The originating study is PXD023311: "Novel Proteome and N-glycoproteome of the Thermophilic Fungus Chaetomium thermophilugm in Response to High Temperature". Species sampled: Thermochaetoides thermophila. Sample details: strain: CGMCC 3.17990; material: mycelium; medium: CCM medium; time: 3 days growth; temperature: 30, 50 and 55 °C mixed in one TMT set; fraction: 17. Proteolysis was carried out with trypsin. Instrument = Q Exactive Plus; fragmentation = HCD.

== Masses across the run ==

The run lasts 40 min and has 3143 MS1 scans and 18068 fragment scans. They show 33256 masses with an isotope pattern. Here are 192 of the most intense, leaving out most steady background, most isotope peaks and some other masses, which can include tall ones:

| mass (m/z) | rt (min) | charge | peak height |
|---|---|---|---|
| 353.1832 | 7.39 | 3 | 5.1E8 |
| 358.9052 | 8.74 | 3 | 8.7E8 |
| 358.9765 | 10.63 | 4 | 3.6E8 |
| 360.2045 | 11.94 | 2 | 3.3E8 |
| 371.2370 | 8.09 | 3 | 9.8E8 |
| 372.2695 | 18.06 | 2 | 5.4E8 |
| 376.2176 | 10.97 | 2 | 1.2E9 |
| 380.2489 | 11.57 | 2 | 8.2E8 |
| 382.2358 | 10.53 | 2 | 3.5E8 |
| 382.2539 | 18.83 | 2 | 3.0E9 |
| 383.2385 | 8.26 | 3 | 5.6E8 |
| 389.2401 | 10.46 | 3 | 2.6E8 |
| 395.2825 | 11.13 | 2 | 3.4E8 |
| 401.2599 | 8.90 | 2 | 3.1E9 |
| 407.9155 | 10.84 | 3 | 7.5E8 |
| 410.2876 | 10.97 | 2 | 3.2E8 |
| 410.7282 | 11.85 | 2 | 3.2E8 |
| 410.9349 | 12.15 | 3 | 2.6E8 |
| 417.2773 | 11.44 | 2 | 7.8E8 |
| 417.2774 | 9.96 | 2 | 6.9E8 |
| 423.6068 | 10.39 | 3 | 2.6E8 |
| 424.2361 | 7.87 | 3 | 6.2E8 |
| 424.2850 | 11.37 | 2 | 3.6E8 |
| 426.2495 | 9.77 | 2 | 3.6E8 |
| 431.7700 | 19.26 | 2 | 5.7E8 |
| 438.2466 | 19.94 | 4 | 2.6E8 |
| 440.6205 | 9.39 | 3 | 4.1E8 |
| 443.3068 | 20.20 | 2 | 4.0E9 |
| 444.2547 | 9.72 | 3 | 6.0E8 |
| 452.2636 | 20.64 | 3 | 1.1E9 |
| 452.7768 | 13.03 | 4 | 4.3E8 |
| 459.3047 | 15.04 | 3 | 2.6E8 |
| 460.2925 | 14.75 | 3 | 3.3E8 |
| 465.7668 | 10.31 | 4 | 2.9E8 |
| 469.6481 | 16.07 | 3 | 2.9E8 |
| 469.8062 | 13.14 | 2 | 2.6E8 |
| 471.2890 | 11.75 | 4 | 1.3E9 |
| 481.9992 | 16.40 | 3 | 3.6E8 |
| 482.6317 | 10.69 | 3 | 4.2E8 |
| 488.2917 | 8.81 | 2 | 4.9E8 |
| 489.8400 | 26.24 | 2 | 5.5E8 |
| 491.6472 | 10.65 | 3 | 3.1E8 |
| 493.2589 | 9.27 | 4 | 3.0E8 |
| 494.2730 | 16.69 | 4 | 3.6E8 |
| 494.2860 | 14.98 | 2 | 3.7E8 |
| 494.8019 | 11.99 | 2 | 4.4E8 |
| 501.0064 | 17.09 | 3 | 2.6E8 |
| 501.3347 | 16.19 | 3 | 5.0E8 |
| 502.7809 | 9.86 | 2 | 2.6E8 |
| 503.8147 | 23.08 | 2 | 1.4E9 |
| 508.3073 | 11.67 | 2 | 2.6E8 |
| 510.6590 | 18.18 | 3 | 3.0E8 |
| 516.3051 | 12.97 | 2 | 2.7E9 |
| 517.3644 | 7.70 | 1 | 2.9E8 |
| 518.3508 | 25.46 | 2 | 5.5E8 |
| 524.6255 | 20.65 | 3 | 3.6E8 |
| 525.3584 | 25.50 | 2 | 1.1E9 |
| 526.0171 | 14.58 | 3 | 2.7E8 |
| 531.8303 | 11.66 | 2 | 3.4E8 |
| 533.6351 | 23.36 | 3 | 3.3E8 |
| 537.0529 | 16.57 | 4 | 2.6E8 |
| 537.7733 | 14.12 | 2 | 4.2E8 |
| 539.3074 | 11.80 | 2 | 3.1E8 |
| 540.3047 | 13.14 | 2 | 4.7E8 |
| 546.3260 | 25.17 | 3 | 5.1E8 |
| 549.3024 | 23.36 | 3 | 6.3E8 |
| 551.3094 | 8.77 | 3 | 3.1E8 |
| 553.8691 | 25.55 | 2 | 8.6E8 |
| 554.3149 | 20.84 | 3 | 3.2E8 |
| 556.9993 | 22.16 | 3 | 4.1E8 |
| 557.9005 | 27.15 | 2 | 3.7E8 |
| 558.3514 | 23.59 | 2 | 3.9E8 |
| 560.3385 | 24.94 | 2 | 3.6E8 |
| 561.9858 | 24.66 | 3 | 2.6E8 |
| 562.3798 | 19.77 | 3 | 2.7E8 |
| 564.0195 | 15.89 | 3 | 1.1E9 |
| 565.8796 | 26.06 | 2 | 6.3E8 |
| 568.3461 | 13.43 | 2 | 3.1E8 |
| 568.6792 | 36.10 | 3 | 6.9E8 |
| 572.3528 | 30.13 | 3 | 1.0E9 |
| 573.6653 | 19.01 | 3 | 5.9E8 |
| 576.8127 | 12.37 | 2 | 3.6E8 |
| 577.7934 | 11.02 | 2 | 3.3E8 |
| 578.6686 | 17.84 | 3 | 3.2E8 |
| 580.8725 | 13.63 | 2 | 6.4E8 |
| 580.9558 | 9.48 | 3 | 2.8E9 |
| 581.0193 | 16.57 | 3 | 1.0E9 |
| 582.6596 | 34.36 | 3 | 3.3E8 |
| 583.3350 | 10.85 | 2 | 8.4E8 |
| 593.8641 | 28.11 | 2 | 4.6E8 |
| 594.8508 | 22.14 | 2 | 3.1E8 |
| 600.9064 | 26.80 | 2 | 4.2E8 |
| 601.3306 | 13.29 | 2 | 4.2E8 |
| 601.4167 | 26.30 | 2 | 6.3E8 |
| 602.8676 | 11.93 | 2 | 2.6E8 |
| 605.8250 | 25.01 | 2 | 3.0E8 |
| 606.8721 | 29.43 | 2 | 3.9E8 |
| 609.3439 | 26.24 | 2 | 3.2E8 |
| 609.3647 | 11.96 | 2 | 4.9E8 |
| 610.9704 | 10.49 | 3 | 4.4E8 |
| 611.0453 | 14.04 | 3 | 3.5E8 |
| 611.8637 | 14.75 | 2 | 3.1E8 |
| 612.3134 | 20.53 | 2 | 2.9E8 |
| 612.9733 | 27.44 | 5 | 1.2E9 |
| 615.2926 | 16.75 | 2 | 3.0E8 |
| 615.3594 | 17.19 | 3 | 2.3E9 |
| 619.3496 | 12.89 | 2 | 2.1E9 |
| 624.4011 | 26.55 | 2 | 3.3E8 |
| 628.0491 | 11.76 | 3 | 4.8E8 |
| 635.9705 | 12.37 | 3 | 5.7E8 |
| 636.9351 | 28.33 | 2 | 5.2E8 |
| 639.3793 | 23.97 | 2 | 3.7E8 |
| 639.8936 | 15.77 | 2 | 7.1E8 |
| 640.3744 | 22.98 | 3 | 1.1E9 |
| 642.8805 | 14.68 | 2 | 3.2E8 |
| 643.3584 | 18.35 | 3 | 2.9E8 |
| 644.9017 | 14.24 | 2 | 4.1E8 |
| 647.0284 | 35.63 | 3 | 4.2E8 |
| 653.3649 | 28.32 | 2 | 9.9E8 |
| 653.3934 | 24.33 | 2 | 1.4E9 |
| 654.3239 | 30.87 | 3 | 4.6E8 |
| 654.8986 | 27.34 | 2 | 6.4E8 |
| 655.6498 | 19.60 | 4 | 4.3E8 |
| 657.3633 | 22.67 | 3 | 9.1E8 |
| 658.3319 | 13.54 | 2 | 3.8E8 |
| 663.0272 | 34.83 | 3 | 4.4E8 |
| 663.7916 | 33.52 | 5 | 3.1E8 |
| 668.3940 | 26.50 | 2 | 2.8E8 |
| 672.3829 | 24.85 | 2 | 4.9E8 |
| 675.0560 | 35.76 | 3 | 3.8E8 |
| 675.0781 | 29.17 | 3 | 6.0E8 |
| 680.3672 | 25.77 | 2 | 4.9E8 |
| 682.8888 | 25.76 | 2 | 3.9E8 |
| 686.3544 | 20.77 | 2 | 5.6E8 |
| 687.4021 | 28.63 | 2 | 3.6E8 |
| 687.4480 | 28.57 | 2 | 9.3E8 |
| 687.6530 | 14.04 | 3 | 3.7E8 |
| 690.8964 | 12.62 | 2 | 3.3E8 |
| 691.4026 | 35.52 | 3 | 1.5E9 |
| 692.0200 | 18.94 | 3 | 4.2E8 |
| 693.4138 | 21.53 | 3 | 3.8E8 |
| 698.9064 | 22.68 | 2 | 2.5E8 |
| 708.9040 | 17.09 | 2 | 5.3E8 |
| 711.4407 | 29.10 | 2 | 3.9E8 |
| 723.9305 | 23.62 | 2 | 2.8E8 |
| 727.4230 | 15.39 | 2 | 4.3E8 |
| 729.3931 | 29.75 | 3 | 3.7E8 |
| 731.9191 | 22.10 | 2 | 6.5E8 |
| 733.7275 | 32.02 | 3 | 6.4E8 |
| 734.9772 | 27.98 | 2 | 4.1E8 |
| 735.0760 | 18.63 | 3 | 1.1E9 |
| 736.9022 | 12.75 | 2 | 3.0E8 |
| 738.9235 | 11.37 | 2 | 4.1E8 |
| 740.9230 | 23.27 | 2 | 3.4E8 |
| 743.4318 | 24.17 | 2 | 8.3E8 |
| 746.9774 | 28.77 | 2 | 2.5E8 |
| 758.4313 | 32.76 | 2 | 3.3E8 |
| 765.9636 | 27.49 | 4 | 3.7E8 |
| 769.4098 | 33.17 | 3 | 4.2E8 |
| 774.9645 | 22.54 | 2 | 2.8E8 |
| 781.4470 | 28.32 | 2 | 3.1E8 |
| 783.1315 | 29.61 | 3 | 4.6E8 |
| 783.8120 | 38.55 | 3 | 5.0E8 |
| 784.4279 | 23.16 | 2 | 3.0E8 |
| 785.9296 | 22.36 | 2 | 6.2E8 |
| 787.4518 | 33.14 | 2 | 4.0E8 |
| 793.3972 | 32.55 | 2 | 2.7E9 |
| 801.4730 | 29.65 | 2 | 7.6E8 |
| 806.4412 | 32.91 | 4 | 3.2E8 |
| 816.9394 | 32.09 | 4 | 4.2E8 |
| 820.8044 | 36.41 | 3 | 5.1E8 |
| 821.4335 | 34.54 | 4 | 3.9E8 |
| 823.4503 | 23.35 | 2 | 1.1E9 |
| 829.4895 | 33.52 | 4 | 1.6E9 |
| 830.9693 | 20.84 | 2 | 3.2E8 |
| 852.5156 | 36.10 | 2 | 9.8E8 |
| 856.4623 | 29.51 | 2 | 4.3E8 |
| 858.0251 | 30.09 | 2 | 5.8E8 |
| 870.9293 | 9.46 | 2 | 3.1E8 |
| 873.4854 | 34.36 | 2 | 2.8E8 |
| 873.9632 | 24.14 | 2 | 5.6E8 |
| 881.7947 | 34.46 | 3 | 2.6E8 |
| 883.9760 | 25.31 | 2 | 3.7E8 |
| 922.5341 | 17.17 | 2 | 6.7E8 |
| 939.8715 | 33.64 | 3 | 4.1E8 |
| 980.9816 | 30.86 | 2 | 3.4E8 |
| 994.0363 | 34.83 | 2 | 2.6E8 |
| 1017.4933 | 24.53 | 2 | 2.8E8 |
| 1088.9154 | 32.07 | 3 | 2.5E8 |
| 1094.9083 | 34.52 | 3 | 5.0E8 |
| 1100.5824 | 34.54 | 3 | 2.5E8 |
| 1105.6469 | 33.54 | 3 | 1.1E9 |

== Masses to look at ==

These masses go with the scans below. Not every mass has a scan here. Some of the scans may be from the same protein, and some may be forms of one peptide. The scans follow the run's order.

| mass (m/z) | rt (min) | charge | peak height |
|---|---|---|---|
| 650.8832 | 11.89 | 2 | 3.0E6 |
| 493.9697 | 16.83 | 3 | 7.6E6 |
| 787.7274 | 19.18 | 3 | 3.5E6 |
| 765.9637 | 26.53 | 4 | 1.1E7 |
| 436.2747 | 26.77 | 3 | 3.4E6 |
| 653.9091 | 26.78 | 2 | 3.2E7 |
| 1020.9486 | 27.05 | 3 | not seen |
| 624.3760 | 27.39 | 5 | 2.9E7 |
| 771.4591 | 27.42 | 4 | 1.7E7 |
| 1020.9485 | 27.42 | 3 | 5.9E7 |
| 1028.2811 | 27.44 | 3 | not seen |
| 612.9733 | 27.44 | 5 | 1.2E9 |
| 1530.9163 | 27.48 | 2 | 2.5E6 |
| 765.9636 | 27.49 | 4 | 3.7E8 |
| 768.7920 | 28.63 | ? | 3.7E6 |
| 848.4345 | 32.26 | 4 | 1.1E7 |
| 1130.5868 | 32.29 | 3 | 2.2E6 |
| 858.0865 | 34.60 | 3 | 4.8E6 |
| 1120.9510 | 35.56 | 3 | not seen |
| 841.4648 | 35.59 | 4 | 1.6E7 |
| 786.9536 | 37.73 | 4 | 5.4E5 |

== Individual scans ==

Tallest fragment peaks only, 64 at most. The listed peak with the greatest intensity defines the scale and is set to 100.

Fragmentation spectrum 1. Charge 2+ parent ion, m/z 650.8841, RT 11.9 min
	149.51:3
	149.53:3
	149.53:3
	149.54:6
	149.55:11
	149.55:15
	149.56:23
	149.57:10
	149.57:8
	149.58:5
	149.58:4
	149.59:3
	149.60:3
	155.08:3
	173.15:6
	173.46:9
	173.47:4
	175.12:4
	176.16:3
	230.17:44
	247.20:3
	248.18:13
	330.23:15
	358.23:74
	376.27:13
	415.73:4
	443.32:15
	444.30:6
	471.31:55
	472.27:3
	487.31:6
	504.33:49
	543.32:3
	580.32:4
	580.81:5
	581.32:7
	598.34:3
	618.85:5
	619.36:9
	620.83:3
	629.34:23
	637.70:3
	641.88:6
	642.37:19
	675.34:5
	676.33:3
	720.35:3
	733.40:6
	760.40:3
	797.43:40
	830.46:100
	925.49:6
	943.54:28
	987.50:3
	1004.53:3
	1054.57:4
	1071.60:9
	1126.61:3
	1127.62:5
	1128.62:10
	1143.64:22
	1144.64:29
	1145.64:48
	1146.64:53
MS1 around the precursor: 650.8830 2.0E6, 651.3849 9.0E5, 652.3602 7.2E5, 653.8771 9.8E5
Peak annotations:
m/z 230.17: tag ion
m/z 330.23: a1+
m/z 358.23: b1+
m/z 376.27: y1+
m/z 415.73: y5++
m/z 443.32: a2+
m/z 471.31: b2+
m/z 472.27: y6++
m/z 487.31: y2-NH3+
m/z 504.33: y2+
m/z 619.36: y3+
m/z 641.88: prec-H2O++
m/z 642.37: prec-NH3++
m/z 733.40: y4+
m/z 797.43: b5+
m/z 830.46: y5+
m/z 925.49: b6+
m/z 943.54: y6+
Ranked matches:
1) [TMT6plex]-QLPNDQK[TMT6plex], 0.99

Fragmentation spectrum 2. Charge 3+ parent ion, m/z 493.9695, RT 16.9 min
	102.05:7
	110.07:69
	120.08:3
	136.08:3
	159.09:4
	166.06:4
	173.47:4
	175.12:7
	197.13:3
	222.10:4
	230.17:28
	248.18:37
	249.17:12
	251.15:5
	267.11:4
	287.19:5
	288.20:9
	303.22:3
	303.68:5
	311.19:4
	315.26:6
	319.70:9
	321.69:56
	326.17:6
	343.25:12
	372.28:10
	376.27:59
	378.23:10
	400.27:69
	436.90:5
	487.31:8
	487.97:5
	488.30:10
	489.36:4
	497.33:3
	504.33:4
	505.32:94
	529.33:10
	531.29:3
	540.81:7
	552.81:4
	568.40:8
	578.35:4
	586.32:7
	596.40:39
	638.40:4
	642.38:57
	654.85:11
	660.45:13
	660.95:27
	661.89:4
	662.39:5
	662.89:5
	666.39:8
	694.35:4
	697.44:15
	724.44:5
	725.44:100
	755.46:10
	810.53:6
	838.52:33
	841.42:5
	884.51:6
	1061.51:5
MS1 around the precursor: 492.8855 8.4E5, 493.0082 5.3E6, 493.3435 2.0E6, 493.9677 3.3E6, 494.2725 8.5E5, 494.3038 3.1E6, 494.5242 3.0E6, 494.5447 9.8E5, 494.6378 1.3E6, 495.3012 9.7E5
Peak annotations:
m/z 102.05: immonium E
m/z 110.07: immonium H
m/z 197.13: int(PV)
m/z 230.17: tag ion
m/z 251.15: int(IH)
m/z 267.11: int(HE)
m/z 287.19: b1+
m/z 321.69: y3++
m/z 326.17: int(PVE)
m/z 372.28: a2+
m/z 376.27: y1+
m/z 378.23: y4++
m/z 400.27: b2+
m/z 487.31: y2-H2O+
m/z 487.97: prec-H2O+++
m/z 488.30: b7++
m/z 497.33: b3+
m/z 505.32: y2+
m/z 540.81: y7++
m/z 552.81: b8++
m/z 568.40: a4+
m/z 596.40: b4+
m/z 642.38: y3+
m/z 697.44: a5+
m/z 725.44: b5+
m/z 755.46: y4+
m/z 810.53: a6+
m/z 838.52: b6+
m/z 884.51: y5+
Ranked matches:
1) [TMT6plex]-GIPVEIHEK[TMT6plex], 0.99

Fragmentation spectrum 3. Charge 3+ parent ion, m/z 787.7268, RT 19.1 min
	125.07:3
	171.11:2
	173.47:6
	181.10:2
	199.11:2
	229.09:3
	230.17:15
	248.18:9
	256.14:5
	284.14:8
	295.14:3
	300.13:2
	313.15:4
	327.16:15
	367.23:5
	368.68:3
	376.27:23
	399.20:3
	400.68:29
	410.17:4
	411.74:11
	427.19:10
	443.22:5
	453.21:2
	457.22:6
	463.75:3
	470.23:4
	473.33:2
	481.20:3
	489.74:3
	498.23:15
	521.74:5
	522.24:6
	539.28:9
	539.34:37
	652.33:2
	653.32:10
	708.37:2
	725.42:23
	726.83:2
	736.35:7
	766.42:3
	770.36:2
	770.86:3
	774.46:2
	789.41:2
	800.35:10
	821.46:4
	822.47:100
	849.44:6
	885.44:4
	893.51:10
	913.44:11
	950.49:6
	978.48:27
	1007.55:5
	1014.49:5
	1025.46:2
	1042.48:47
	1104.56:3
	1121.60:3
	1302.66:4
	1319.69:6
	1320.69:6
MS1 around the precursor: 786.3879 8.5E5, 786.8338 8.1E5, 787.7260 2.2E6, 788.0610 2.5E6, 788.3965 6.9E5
Peak annotations:
m/z 171.11: int(PT-CO)
m/z 181.10: int(PT-H2O)
m/z 199.11: int(PT)
m/z 229.09: int(NN)
m/z 230.17: tag ion
m/z 256.14: int(PW-CO)
m/z 284.14: int(PW)
m/z 295.14: int(PTN-H2O)
m/z 300.13: int(NNA)
m/z 313.15: int(PTN)
m/z 327.16: b4++
m/z 367.23: b1+
m/z 376.27: y1+
m/z 400.68: b5++
m/z 411.74: y4++
m/z 427.19: int(PTNN)
m/z 457.22: b6++
m/z 498.23: int(PTNNA)
m/z 521.74: b7++
m/z 522.24: b7++ M+1
m/z 539.28: b3+
m/z 539.34: y2+
m/z 653.32: b4+
m/z 725.42: y3+
m/z 736.35: b5-CH4SO+
m/z 770.36: b12++
m/z 770.86: b12++ M+1
m/z 800.35: b5+
m/z 822.47: y4+
m/z 849.44: b6-CH4SO+
m/z 885.44: a6+
m/z 893.51: y5+
m/z 913.44: b6+
m/z 978.48: b7-CH4SO+
m/z 1007.55: y6+
m/z 1014.49: a7+
m/z 1025.46: b7-NH3+
m/z 1042.48: b7+
m/z 1104.56: y7-NH3+
m/z 1121.60: y7+
m/z 1302.66: y9-NH3+
m/z 1319.69: y9+
m/z 1320.69: y9+ M+1
Ranked matches:
1) [TMT6plex]-HGDNM[Oxidation]LEPTNNAPWYK[TMT6plex], 0.99

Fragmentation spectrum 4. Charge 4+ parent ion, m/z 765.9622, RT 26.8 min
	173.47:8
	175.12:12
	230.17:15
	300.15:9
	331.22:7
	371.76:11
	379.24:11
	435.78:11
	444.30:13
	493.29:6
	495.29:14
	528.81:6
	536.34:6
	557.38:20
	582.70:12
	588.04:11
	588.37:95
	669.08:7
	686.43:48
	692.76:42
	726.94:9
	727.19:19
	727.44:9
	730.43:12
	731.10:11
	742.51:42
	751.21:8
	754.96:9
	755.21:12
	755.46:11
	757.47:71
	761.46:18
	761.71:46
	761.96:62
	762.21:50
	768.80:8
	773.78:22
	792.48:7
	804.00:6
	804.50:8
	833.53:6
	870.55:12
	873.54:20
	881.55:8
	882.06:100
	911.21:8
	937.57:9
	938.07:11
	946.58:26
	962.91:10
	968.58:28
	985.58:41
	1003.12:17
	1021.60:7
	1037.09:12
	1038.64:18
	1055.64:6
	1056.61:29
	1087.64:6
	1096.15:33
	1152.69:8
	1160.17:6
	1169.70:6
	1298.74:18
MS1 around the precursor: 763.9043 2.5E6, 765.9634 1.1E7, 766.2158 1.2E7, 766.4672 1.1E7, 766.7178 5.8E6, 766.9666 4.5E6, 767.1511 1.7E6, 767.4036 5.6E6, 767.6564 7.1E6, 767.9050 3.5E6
Peak annotations:
m/z 175.12: y1+
m/z 230.17: tag ion
m/z 300.15: int(AID)
m/z 331.22: b1+
m/z 371.76: y4++
m/z 444.30: b2+
m/z 557.38: b3+
m/z 588.37: y11+++
m/z 669.08: y13+++
m/z 686.43: b4+
m/z 692.76: y14+++
m/z 731.10: y15+++
m/z 742.51: y4+
m/z 757.47: b5+
m/z 761.46: prec-H2O++++
m/z 761.71: prec-NH3++++
m/z 761.96: prec-NH3++++ M+1
m/z 762.21: prec-NH3++++ M+2
m/z 768.80: y16+++
m/z 773.78: b17+++
m/z 792.48: y17+++
m/z 833.53: y10++
m/z 870.55: b6+
m/z 873.54: y11-NH3++
m/z 882.06: y11++
m/z 937.57: y12-H2O++
m/z 938.07: y12-NH3++
m/z 946.58: y12++
m/z 962.91: b20+++
m/z 985.58: b7+
m/z 1003.12: y13++
m/z 1038.64: y14++
m/z 1055.64: y7+
m/z 1056.61: b8+
m/z 1087.64: y15-NH3++
m/z 1096.15: y15++
m/z 1152.69: y16++
m/z 1160.17: b17++
m/z 1169.70: b9+
m/z 1298.74: b10+
Ranked matches:
1) [TMT6plex]-TLLEAIDAIEPPK[TMT6plex]RPTDK[TMT6plex]PLR, 0.99

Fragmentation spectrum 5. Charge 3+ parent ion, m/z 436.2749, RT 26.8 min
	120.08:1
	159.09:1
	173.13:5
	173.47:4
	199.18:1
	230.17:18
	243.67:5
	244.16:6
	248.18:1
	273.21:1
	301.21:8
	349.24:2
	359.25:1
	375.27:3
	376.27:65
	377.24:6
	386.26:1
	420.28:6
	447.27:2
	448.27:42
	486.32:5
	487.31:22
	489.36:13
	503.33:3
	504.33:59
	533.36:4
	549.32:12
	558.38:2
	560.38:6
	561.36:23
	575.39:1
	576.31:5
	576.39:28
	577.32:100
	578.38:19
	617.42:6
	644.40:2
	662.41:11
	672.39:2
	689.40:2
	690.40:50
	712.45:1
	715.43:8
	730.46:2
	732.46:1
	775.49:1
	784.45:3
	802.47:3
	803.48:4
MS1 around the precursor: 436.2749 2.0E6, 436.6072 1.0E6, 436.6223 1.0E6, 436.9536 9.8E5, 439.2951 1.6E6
Peak annotations:
m/z 120.08: immonium F
m/z 230.17: tag ion
m/z 244.16: y2-NH3++
m/z 349.24: a1+
m/z 359.25: y1-NH3+
m/z 376.27: y1+
m/z 377.24: b1+
m/z 420.28: a2+
m/z 448.27: b2+
m/z 486.32: y2-H2O+
m/z 487.31: y2-NH3+
m/z 504.33: y2+
m/z 549.32: a3+
m/z 577.32: b3+
m/z 617.42: y3+
m/z 662.41: a4+
m/z 672.39: b4-H2O+
m/z 690.40: b4+
m/z 775.49: a5+
m/z 803.48: b5+
Ranked matches:
1) [TMT6plex]-FAELIQK[TMT6plex], 0.99

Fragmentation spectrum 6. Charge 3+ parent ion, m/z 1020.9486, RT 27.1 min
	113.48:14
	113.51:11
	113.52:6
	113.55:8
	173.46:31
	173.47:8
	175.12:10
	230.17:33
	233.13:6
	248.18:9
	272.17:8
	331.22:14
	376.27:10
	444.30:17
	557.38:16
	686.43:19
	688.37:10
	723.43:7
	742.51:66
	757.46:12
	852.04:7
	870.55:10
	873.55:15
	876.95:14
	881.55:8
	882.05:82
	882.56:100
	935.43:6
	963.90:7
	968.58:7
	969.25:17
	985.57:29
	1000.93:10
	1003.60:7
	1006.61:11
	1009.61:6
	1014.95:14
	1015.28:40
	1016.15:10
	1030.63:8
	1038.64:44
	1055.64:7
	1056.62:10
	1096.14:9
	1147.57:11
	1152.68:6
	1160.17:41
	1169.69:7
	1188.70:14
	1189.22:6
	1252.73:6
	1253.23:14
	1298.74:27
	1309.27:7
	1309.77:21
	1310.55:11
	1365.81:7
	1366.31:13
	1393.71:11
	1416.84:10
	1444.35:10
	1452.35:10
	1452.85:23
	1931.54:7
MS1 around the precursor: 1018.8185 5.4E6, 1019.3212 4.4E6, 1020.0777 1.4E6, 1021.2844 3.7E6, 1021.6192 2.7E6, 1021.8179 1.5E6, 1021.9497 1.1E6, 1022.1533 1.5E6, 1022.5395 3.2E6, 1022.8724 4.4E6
Same neutral mass as scan 4, at another charge and at about the same time. Recurring here: that scan's b17++, y1+, y4+, y7+, y11++, y14++, y15++ and y16++.
Peak annotations:
m/z 175.12: y1+
m/z 230.17: tag ion
m/z 331.22: b1+
m/z 444.30: b2+
m/z 557.38: b3+
m/z 686.43: b4+
m/z 742.51: y4+
m/z 757.46: b5+
m/z 870.55: b6+
m/z 873.55: y11-NH3++
m/z 882.05: y11++
m/z 882.56: y11++ M+1
m/z 985.57: b7+
m/z 1003.60: b14++
m/z 1014.95: prec-H2O+++
m/z 1015.28: prec-NH3+++
m/z 1038.64: y14++
m/z 1055.64: y7+
m/z 1056.62: b8+
m/z 1096.14: y15++
m/z 1152.68: y16++
m/z 1160.17: b17++
m/z 1169.69: b9+
m/z 1252.73: y18++
m/z 1253.23: y18++ M+1
m/z 1298.74: b10+
m/z 1309.27: y19++
m/z 1309.77: y19++ M+1
m/z 1365.81: y20++
m/z 1366.31: y20++ M+1
Ranked matches:
1) [TMT6plex]-TLLEAIDAIEPPK[TMT6plex]RPTDK[TMT6plex]PLR, 0.99

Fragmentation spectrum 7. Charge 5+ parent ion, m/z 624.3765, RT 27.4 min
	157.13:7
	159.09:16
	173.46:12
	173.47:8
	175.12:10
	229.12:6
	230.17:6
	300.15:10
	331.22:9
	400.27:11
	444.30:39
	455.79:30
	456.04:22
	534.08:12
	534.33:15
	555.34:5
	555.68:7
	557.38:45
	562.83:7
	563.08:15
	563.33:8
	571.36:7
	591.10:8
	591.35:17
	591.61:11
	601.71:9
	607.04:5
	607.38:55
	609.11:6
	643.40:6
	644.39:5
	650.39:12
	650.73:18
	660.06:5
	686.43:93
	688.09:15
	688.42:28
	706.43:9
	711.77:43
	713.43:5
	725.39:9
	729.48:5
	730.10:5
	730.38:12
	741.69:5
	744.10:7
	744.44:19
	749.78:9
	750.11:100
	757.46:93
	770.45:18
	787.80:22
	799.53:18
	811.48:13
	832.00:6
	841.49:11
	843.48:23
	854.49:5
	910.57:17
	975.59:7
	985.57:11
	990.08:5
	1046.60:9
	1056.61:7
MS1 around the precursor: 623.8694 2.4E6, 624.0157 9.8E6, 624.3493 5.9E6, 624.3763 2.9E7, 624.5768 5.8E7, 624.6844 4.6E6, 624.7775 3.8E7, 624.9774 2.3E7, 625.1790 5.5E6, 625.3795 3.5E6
Peak annotations: no ion series assigned
Ranked matches: not identified

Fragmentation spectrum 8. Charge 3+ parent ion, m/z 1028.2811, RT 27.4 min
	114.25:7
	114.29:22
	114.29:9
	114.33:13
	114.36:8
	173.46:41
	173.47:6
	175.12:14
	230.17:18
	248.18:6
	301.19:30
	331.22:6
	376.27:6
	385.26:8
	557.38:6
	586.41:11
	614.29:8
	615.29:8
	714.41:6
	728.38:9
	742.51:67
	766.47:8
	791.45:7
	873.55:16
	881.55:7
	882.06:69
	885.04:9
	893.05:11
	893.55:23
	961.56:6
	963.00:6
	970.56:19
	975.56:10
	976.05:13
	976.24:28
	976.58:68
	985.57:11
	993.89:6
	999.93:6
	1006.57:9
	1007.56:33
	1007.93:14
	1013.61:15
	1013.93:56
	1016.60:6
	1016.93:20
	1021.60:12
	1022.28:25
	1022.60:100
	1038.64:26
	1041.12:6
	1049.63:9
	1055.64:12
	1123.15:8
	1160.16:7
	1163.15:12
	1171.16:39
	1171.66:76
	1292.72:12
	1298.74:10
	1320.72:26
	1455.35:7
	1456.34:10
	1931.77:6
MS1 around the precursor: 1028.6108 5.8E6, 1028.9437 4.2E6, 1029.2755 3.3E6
Peak annotations:
m/z 175.12: y1+
m/z 230.17: tag ion
m/z 331.22: b1+
m/z 385.26: y3+
m/z 557.38: b3+
m/z 742.51: y4+
m/z 873.55: y11-NH3++
m/z 882.06: y11++
m/z 1007.56: b7+
m/z 1022.28: prec-H2O+++
m/z 1022.60: prec-NH3+++
m/z 1038.64: y14++
m/z 1055.64: y7+
m/z 1171.16: b17++
m/z 1171.66: b17++ M+1
m/z 1292.72: a10+
m/z 1320.72: b10+
Ranked matches:
1) [TMT6plex]-TLLEAIDAIEPPK[TMT6plex]RPTDK[TMT6plex]PLR with a sodium ion in place of a proton (+21.982 Da) (unlocalised), 0.40

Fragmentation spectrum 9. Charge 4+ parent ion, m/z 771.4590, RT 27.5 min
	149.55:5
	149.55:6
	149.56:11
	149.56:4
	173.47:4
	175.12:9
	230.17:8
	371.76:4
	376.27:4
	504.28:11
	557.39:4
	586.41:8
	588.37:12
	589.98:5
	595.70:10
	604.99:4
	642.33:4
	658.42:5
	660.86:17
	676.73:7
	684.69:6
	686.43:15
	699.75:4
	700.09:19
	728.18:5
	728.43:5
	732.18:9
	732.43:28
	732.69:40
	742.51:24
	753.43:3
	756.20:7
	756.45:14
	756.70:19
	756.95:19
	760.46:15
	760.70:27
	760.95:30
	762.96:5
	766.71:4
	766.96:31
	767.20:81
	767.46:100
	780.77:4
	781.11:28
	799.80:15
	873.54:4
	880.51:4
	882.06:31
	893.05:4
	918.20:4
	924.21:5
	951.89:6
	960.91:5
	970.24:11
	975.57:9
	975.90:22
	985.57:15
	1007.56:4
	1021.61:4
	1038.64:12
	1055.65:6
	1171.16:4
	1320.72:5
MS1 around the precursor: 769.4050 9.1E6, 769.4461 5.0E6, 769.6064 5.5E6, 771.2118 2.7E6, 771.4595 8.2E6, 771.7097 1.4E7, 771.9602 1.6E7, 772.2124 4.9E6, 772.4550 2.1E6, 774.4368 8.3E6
Peak annotations:
m/z 175.12: y1+
m/z 230.17: tag ion
m/z 371.76: y4++
m/z 557.39: b3+
m/z 588.37: y11+++
m/z 676.73: b14+++
m/z 686.43: b4+
m/z 742.51: y4+
m/z 766.96: prec-H2O++++
m/z 767.20: prec-NH3++++
m/z 767.46: prec-NH3++++ M+1
m/z 781.11: b17+++
m/z 799.80: y17+++
m/z 873.54: y11-NH3++
m/z 880.51: y19+++
m/z 882.06: y11++
m/z 918.20: y20+++
m/z 970.24: b20+++
m/z 1007.56: b7+
m/z 1038.64: y14++
m/z 1055.65: y7+
m/z 1171.16: b17++
m/z 1320.72: b10+
Ranked matches:
1) [TMT6plex]-TLLEAIDAIEPPK[TMT6plex]RPTDK[TMT6plex]PLR with a sodium ion in place of a proton (+21.982 Da) (unlocalised), 0.40

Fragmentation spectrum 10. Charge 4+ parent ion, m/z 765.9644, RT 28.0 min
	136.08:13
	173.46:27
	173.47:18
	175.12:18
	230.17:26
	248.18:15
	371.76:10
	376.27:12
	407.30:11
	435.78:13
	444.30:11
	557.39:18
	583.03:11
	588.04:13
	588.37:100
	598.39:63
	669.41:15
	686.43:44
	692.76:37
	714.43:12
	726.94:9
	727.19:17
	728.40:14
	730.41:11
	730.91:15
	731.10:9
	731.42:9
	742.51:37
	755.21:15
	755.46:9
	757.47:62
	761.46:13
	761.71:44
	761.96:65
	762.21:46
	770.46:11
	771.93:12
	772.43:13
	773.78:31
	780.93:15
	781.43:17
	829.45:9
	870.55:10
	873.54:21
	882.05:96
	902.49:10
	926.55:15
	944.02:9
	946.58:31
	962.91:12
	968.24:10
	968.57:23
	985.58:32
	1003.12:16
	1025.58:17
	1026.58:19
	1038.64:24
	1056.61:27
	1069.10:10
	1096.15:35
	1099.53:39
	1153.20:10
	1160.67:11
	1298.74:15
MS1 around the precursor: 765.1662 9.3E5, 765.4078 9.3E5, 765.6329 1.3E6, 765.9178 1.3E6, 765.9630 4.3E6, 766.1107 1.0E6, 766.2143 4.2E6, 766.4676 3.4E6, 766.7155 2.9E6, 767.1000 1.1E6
The same neutral mass as scan 6, in a different charge state. Recurring here: scan 6's b7+, b8+, b10+, y1+, y4+, y11++, y14++ and y15++.
Peak annotations:
m/z 175.12: y1+
m/z 230.17: tag ion
m/z 371.76: y4++
m/z 444.30: b2+
m/z 557.39: b3+
m/z 588.37: y11+++
m/z 669.41: b14+++
m/z 686.43: b4+
m/z 692.76: y14+++
m/z 731.10: y15+++
m/z 742.51: y4+
m/z 757.47: b5+
m/z 761.46: prec-H2O++++
m/z 761.71: prec-NH3++++
m/z 761.96: prec-NH3++++ M+1
m/z 762.21: prec-NH3++++ M+2
m/z 773.78: b17+++
m/z 870.55: b6+
m/z 873.54: y11-NH3++
m/z 882.05: y11++
m/z 946.58: y12++
m/z 962.91: b20+++
m/z 985.58: b7+
m/z 1003.12: y13++
m/z 1038.64: y14++
m/z 1056.61: b8+
m/z 1096.15: y15++
m/z 1298.74: b10+
Ranked matches:
1) [TMT6plex]-TLLEAIDAIEPPK[TMT6plex]RPTDK[TMT6plex]PLR, 0.99

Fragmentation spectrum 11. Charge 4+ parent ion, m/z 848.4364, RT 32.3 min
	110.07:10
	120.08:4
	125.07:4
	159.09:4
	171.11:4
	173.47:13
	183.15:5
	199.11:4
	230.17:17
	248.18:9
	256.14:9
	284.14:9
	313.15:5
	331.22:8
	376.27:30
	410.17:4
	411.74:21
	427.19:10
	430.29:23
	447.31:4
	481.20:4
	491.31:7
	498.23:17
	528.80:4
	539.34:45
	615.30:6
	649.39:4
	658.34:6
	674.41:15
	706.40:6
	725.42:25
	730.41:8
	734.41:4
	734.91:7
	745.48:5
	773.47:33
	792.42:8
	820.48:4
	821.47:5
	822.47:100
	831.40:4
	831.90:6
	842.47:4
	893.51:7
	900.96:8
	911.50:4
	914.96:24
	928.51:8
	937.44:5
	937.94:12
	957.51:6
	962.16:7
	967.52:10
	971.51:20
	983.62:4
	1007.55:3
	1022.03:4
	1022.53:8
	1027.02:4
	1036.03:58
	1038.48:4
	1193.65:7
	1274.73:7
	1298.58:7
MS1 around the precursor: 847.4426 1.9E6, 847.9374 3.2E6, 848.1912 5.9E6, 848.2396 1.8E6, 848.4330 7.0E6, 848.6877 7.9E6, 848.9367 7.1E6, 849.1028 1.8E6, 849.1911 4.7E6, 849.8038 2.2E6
Peak annotations:
m/z 110.07: immonium H
m/z 120.08: immonium F
m/z 159.09: immonium W
m/z 171.11: int(PT-CO)
m/z 199.11: int(PT)
m/z 230.17: tag ion
m/z 256.14: int(PW-CO)
m/z 284.14: int(PW)
m/z 313.15: int(PTN)
m/z 331.22: b1+
m/z 376.27: y1+
m/z 411.74: y4++
m/z 427.19: int(PTNN)
m/z 430.29: b2+
m/z 498.23: int(PTNNA)
m/z 539.34: y2+
m/z 674.41: b4+
m/z 706.40: b11++
m/z 725.42: y3+
m/z 734.91: b12++
m/z 745.48: a5+
m/z 773.47: b5+
m/z 792.42: b13++
m/z 822.47: y4+
m/z 893.51: y5+
m/z 914.96: b15++
m/z 971.51: b16++
m/z 983.62: b7+
m/z 1007.55: y6+
m/z 1027.02: b17-H2O++
m/z 1036.03: b17++
m/z 1274.73: b10+
Ranked matches:
1) [TMT6plex]-TVPFVPISGFHGDNMLEPTNNAPWYK[TMT6plex] isolated at M+1, 0.55
2) [TMT6plex]-TVPFVPISGFHGDNMLEPTN[Deamidated]NAPWYK[TMT6plex], 0.40
Deamidation and a 13C precursor both add about 1 Da.

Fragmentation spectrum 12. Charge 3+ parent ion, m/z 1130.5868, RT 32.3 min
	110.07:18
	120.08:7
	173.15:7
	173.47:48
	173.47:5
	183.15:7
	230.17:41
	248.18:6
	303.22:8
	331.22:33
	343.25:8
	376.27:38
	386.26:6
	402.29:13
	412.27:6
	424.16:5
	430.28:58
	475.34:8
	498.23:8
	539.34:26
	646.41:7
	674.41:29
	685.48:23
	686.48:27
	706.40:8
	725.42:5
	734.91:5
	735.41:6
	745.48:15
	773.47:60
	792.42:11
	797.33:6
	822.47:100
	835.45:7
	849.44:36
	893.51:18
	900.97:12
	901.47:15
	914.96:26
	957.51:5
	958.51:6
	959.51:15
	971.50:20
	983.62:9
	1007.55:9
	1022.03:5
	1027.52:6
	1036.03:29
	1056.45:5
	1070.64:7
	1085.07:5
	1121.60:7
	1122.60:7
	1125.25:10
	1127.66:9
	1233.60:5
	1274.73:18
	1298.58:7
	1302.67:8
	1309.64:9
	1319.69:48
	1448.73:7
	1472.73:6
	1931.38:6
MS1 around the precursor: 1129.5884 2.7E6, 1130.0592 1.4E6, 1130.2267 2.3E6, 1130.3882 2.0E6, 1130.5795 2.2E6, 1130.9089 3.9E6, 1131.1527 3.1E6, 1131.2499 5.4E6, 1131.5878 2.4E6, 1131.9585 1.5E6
Compared with scan 3, the neutral mass is about 1028.58 Da heavier. Recurring here: scan 3's y1+, y2+, y3+, y4+, y5+, y6+, y7+ and y9+. Moved by the same mass, divided by the ion's charge: scan 3's b5++ to 914.96 (b15++ here), b6++ to 971.50 (b16++ here), b7++ to 1036.03 (b17++ here).
Peak annotations:
m/z 110.07: immonium H
m/z 120.08: immonium F
m/z 230.17: tag ion
m/z 303.22: a1+
m/z 331.22: b1+
m/z 376.27: y1+
m/z 402.29: a2+
m/z 412.27: b2-H2O+
m/z 424.16: int(HGDN)
m/z 430.28: b2+
m/z 498.23: int(PTNNA)
m/z 539.34: y2+
m/z 646.41: a4+
m/z 674.41: b4+
m/z 706.40: b11++
m/z 725.42: y3+
m/z 734.91: b12++
m/z 735.41: b12++ M+1
m/z 745.48: a5+
m/z 773.47: b5+
m/z 792.42: b13++
m/z 822.47: y4+
m/z 849.44: b14++
m/z 893.51: y5+
m/z 914.96: b15++
m/z 971.50: b16++
m/z 1007.55: y6+
m/z 1027.52: b17-NH3++
m/z 1036.03: b17++
m/z 1070.64: b8+
m/z 1121.60: y7+
m/z 1122.60: y7+ M+1
m/z 1127.66: b9+
m/z 1274.73: b10+
m/z 1302.67: y9-NH3+
m/z 1319.69: y9+
m/z 1448.73: y10+
Ranked matches:
1) [TMT6plex]-TVPFVPISGFHGDNMLEPTNNAPWYK[TMT6plex], 0.99

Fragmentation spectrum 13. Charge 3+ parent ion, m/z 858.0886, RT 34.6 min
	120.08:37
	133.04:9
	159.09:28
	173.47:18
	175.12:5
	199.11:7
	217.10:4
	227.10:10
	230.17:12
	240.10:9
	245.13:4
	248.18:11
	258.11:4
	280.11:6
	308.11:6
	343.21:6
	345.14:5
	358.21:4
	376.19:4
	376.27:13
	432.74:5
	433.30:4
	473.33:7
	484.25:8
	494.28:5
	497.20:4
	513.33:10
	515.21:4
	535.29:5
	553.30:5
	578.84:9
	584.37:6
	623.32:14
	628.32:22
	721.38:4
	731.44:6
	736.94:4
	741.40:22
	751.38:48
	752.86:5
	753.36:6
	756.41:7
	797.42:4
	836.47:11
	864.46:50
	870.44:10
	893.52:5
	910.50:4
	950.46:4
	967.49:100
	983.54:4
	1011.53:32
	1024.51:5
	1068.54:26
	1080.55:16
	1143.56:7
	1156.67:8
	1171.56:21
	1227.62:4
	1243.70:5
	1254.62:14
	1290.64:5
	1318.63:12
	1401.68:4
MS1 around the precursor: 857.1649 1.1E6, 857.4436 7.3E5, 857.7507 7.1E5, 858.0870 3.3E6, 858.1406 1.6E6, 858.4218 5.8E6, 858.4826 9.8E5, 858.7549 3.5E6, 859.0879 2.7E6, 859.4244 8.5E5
Peak annotations:
m/z 120.08: immonium F
m/z 133.04: immonium C(cam)
m/z 159.09: immonium W
m/z 175.12: y1+
m/z 199.11: int(TP)
m/z 227.10: int(PE)
m/z 230.17: tag ion
m/z 240.10: int(EQ-H2O)
m/z 258.11: int(EQ)
m/z 280.11: int(FC[Carbamidomethyl]-CO)
m/z 308.11: int(FC[Carbamidomethyl])
m/z 343.21: y3+
m/z 484.25: y9++
m/z 494.28: b2+
m/z 623.32: b3+
m/z 628.32: y6+
m/z 741.40: y7+
m/z 751.38: b4+
m/z 836.47: a5+
m/z 864.46: b5+
m/z 870.44: y8+
m/z 950.46: y9-NH3+
m/z 967.49: y9+
m/z 983.54: a6+
m/z 1011.53: b6+
m/z 1068.54: y10+
m/z 1143.56: a7+
m/z 1171.56: b7+
m/z 1254.62: y11+
m/z 1290.64: a8+
m/z 1318.63: b8+
m/z 1401.68: y12+
Ranked matches:
1) [TMT6plex]-TYEQLFC[Carbamidomethyl]FWTPEIGNNPAR, 0.99

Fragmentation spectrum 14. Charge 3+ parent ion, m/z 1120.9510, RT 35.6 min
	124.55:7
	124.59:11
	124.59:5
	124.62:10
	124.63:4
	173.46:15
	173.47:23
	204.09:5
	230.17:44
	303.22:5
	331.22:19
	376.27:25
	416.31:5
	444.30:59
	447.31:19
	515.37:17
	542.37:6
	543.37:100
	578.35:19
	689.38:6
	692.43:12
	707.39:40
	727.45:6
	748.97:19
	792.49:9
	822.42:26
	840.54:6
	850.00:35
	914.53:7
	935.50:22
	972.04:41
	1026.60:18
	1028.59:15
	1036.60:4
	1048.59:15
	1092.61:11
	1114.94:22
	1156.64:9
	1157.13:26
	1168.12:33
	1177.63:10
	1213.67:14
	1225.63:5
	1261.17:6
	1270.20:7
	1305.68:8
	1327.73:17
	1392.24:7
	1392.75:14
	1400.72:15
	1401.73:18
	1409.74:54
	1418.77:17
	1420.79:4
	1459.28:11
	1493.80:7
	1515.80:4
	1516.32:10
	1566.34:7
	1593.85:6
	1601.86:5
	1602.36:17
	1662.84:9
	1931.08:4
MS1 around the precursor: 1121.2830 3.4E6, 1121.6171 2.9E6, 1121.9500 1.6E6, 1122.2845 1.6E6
Peak annotations:
m/z 230.17: tag ion
m/z 303.22: a1+
m/z 331.22: b1+
m/z 376.27: y1+
m/z 416.31: a2+
m/z 444.30: b2+
m/z 447.31: y2+
m/z 515.37: a3+
m/z 543.37: b3+
m/z 578.35: y3+
m/z 689.38: y4-H2O+
m/z 692.43: b9++
m/z 707.39: y4+
m/z 727.45: b5+
m/z 748.97: b10++
m/z 792.49: b11++
m/z 822.42: y5+
m/z 840.54: b6+
m/z 850.00: b12++
m/z 914.53: b13++
m/z 935.50: y6+
m/z 972.04: b14++
m/z 1026.60: b8+
m/z 1028.59: b15++
m/z 1048.59: y7+
m/z 1092.61: b16++
m/z 1114.94: prec-H2O+++
m/z 1157.13: b17++
m/z 1168.12: y16++
m/z 1177.63: y8+
m/z 1213.67: b18++
m/z 1225.63: y17++
m/z 1261.17: y18++
m/z 1270.20: b19++
m/z 1305.68: y9+
m/z 1327.73: b20++
m/z 1392.24: b21++
m/z 1392.75: b21++ M+1
m/z 1409.74: y21++
m/z 1418.77: y10+
m/z 1459.28: y22++
m/z 1662.84: y12+
Ranked matches:
1) [TMT6plex]-TLVPSIADK[TMT6plex]ISDEDLQELLDEMAK[TMT6plex], 0.99

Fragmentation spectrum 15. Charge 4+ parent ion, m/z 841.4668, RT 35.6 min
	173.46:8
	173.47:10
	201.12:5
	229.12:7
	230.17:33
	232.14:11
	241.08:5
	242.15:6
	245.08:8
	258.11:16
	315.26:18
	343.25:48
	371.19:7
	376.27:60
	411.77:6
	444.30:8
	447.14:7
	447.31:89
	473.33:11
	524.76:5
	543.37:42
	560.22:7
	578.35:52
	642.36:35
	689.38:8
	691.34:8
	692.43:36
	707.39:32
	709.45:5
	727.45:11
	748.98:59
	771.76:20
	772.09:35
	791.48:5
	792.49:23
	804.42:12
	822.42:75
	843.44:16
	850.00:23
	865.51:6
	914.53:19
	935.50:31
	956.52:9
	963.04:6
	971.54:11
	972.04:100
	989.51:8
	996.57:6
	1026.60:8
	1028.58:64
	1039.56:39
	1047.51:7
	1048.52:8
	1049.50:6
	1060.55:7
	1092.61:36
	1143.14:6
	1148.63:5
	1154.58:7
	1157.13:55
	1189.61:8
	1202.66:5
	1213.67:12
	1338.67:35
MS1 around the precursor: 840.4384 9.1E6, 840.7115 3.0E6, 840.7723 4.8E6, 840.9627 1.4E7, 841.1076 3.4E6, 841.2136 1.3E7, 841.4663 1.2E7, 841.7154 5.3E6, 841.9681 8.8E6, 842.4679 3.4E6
Peak annotations:
m/z 201.12: int(SI)
m/z 229.12: int(DL)
m/z 230.17: tag ion
m/z 242.15: int(LQ)
m/z 245.08: int(DE)
m/z 258.11: int(QE)
m/z 371.19: int(LQE)
m/z 376.27: y1+
m/z 444.30: b2+
m/z 447.14: int(SDED)
m/z 447.31: y2+
m/z 543.37: b3+
m/z 578.35: y3+
m/z 689.38: y4-H2O+
m/z 692.43: b9++
m/z 707.39: y4+
m/z 727.45: b5+
m/z 748.98: b10++
m/z 792.49: b11++
m/z 822.42: y5+
m/z 850.00: b12++
m/z 914.53: b13++
m/z 935.50: y6+
m/z 963.04: b14-H2O++
m/z 972.04: b14++
m/z 1026.60: b8+
m/z 1028.58: b15++
m/z 1092.61: b16++
m/z 1148.63: b17-NH3++
m/z 1157.13: b17++
m/z 1213.67: b18++
Ranked matches:
1) [TMT6plex]-TLVPSIADK[TMT6plex]ISDEDLQELLDEMAK[TMT6plex] isolated at M+2, 0.98

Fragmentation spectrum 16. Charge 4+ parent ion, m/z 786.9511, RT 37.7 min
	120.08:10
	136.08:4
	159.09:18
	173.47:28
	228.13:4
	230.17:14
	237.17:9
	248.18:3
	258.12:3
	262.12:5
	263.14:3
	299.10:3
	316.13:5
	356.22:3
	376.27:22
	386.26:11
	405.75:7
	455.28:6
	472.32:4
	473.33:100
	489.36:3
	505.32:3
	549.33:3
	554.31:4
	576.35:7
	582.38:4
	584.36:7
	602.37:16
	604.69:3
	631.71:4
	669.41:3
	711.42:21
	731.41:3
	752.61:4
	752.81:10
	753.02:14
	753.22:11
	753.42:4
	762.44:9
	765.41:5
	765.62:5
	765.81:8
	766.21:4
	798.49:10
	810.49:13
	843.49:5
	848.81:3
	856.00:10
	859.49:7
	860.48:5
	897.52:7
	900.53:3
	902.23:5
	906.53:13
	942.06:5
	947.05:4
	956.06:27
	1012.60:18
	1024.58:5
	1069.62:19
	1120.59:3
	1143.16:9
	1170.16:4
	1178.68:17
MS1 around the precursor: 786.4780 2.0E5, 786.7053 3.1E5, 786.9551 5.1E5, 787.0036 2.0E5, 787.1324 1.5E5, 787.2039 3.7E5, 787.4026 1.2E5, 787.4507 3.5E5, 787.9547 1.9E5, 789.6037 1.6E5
Peak annotations:
m/z 120.08: immonium F
m/z 159.09: immonium W
m/z 228.13: int(IN)
m/z 230.17: tag ion
m/z 237.17: y2++
m/z 258.12: int(AW)
m/z 262.12: int(NF)
m/z 316.13: int(WE)
m/z 376.27: y1+
m/z 386.26: b2+
m/z 473.33: y2+
m/z 582.38: b4+
m/z 584.36: y3-H2O+
m/z 602.37: y3+
m/z 711.42: b5+
m/z 798.49: b11++
m/z 810.49: b6+
m/z 856.00: b12++
m/z 859.49: y5+
m/z 897.52: b13-H2O++
m/z 906.53: b13++
m/z 947.05: b14-H2O++
m/z 956.06: b14++
m/z 1012.60: b15++
m/z 1024.58: b8+
m/z 1069.62: b16++
m/z 1120.59: y7+
m/z 1143.16: b17++
m/z 1170.16: b18-NH3++
m/z 1178.68: b18++
Ranked matches:
1) [TMT6plex]-GVPVEVVDTIK[TMT6plex]DTVINFAWEPK[TMT6plex] isolated at M+1, 0.99

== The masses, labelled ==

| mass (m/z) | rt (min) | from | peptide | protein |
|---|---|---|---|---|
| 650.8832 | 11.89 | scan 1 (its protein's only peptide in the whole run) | [TMT6plex]-QLPNDQK[TMT6plex] | chitinase (G0SAW4) (rests on one peptide) |
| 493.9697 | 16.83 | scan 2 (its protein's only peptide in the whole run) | [TMT6plex]-GIPVEIHEK[TMT6plex] | DNA topoisomerase 2 (G0S8N4) (rests on one peptide) |
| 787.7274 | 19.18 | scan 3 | [TMT6plex]-HGDNM[Oxidation]LEPTNNAPWYK[TMT6plex] | Elongation factor 1-alpha (G0S136) |
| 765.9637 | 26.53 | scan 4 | [TMT6plex]-TLLEAIDAIEPPK[TMT6plex]RPTDK[TMT6plex]PLR | Elongation factor 1-alpha (G0S136) |
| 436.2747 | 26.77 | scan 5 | [TMT6plex]-FAELIQK[TMT6plex] | Elongation factor 1-alpha (G0S136) |
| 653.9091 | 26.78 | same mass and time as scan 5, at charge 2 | [TMT6plex]-FAELIQK[TMT6plex] | Elongation factor 1-alpha (G0S136) |
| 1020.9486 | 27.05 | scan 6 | [TMT6plex]-TLLEAIDAIEPPK[TMT6plex]RPTDK[TMT6plex]PLR | Elongation factor 1-alpha (G0S136) |
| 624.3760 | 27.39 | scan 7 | unknown | - |
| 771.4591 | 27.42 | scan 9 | [TMT6plex]-TLLEAIDAIEPPK[TMT6plex]RPTDK[TMT6plex]PLR with a sodium ion in place of a proton (+21.982 Da); the site is not settled (only a guess) | Elongation factor 1-alpha (G0S136), if the peptide is right |
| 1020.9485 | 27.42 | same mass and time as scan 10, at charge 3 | [TMT6plex]-TLLEAIDAIEPPK[TMT6plex]RPTDK[TMT6plex]PLR | Elongation factor 1-alpha (G0S136) |
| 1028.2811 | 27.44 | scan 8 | [TMT6plex]-TLLEAIDAIEPPK[TMT6plex]RPTDK[TMT6plex]PLR with a sodium ion in place of a proton (+21.982 Da); the site is not settled (only a guess) | Elongation factor 1-alpha (G0S136), if the peptide is right |
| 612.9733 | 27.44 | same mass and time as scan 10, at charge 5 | [TMT6plex]-TLLEAIDAIEPPK[TMT6plex]RPTDK[TMT6plex]PLR | Elongation factor 1-alpha (G0S136) |
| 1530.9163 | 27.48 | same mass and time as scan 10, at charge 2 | [TMT6plex]-TLLEAIDAIEPPK[TMT6plex]RPTDK[TMT6plex]PLR | Elongation factor 1-alpha (G0S136) |
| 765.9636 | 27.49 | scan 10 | [TMT6plex]-TLLEAIDAIEPPK[TMT6plex]RPTDK[TMT6plex]PLR | Elongation factor 1-alpha (G0S136) |
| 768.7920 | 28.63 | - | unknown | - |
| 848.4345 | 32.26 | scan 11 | [TMT6plex]-TVPFVPISGFHGDNMLEPTNNAPWYK[TMT6plex] isolated at M+1 (uncertain) | Elongation factor 1-alpha (G0S136) |
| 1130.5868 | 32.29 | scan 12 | [TMT6plex]-TVPFVPISGFHGDNMLEPTNNAPWYK[TMT6plex] | Elongation factor 1-alpha (G0S136) |
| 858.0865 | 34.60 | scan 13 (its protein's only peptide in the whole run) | [TMT6plex]-TYEQLFC[Carbamidomethyl]FWTPEIGNNPAR | PRT1 (rests on one peptide) |
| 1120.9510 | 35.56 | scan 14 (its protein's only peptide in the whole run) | [TMT6plex]-TLVPSIADK[TMT6plex]ISDEDLQELLDEMAK[TMT6plex] | RNA polymerase Rpb4/RPC9 core domain-containing protein (G0S0I8) (rests on one peptide) |
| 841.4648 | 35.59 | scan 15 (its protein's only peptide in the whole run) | [TMT6plex]-TLVPSIADK[TMT6plex]ISDEDLQELLDEMAK[TMT6plex] isolated at M+2 | RNA polymerase Rpb4/RPC9 core domain-containing protein (G0S0I8) (rests on one peptide) |
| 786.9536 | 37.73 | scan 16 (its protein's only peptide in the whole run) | [TMT6plex]-GVPVEVVDTIK[TMT6plex]DTVINFAWEPK[TMT6plex] isolated at M+1 | PRT1 (rests on one peptide) |

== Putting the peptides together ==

- Scans 3, 4, 5, 6, 10, 11 and 12: 4 peptides of Elongation factor 1-alpha (CTHT_0012210, G0S136, Chaetomium thermophilum). These scans cover residues 186-211, 226-246 and 371-377 of its 460 residues. Scans 8 and 9 may belong here too.
- Scans 13 and 16: 2 peptides of Eukaryotic translation initiation factor 3 subunit B (PRT1, G0RXS6, Chaetomium thermophilum). These scans cover residues 373-391 and 452-473 of its 746 residues.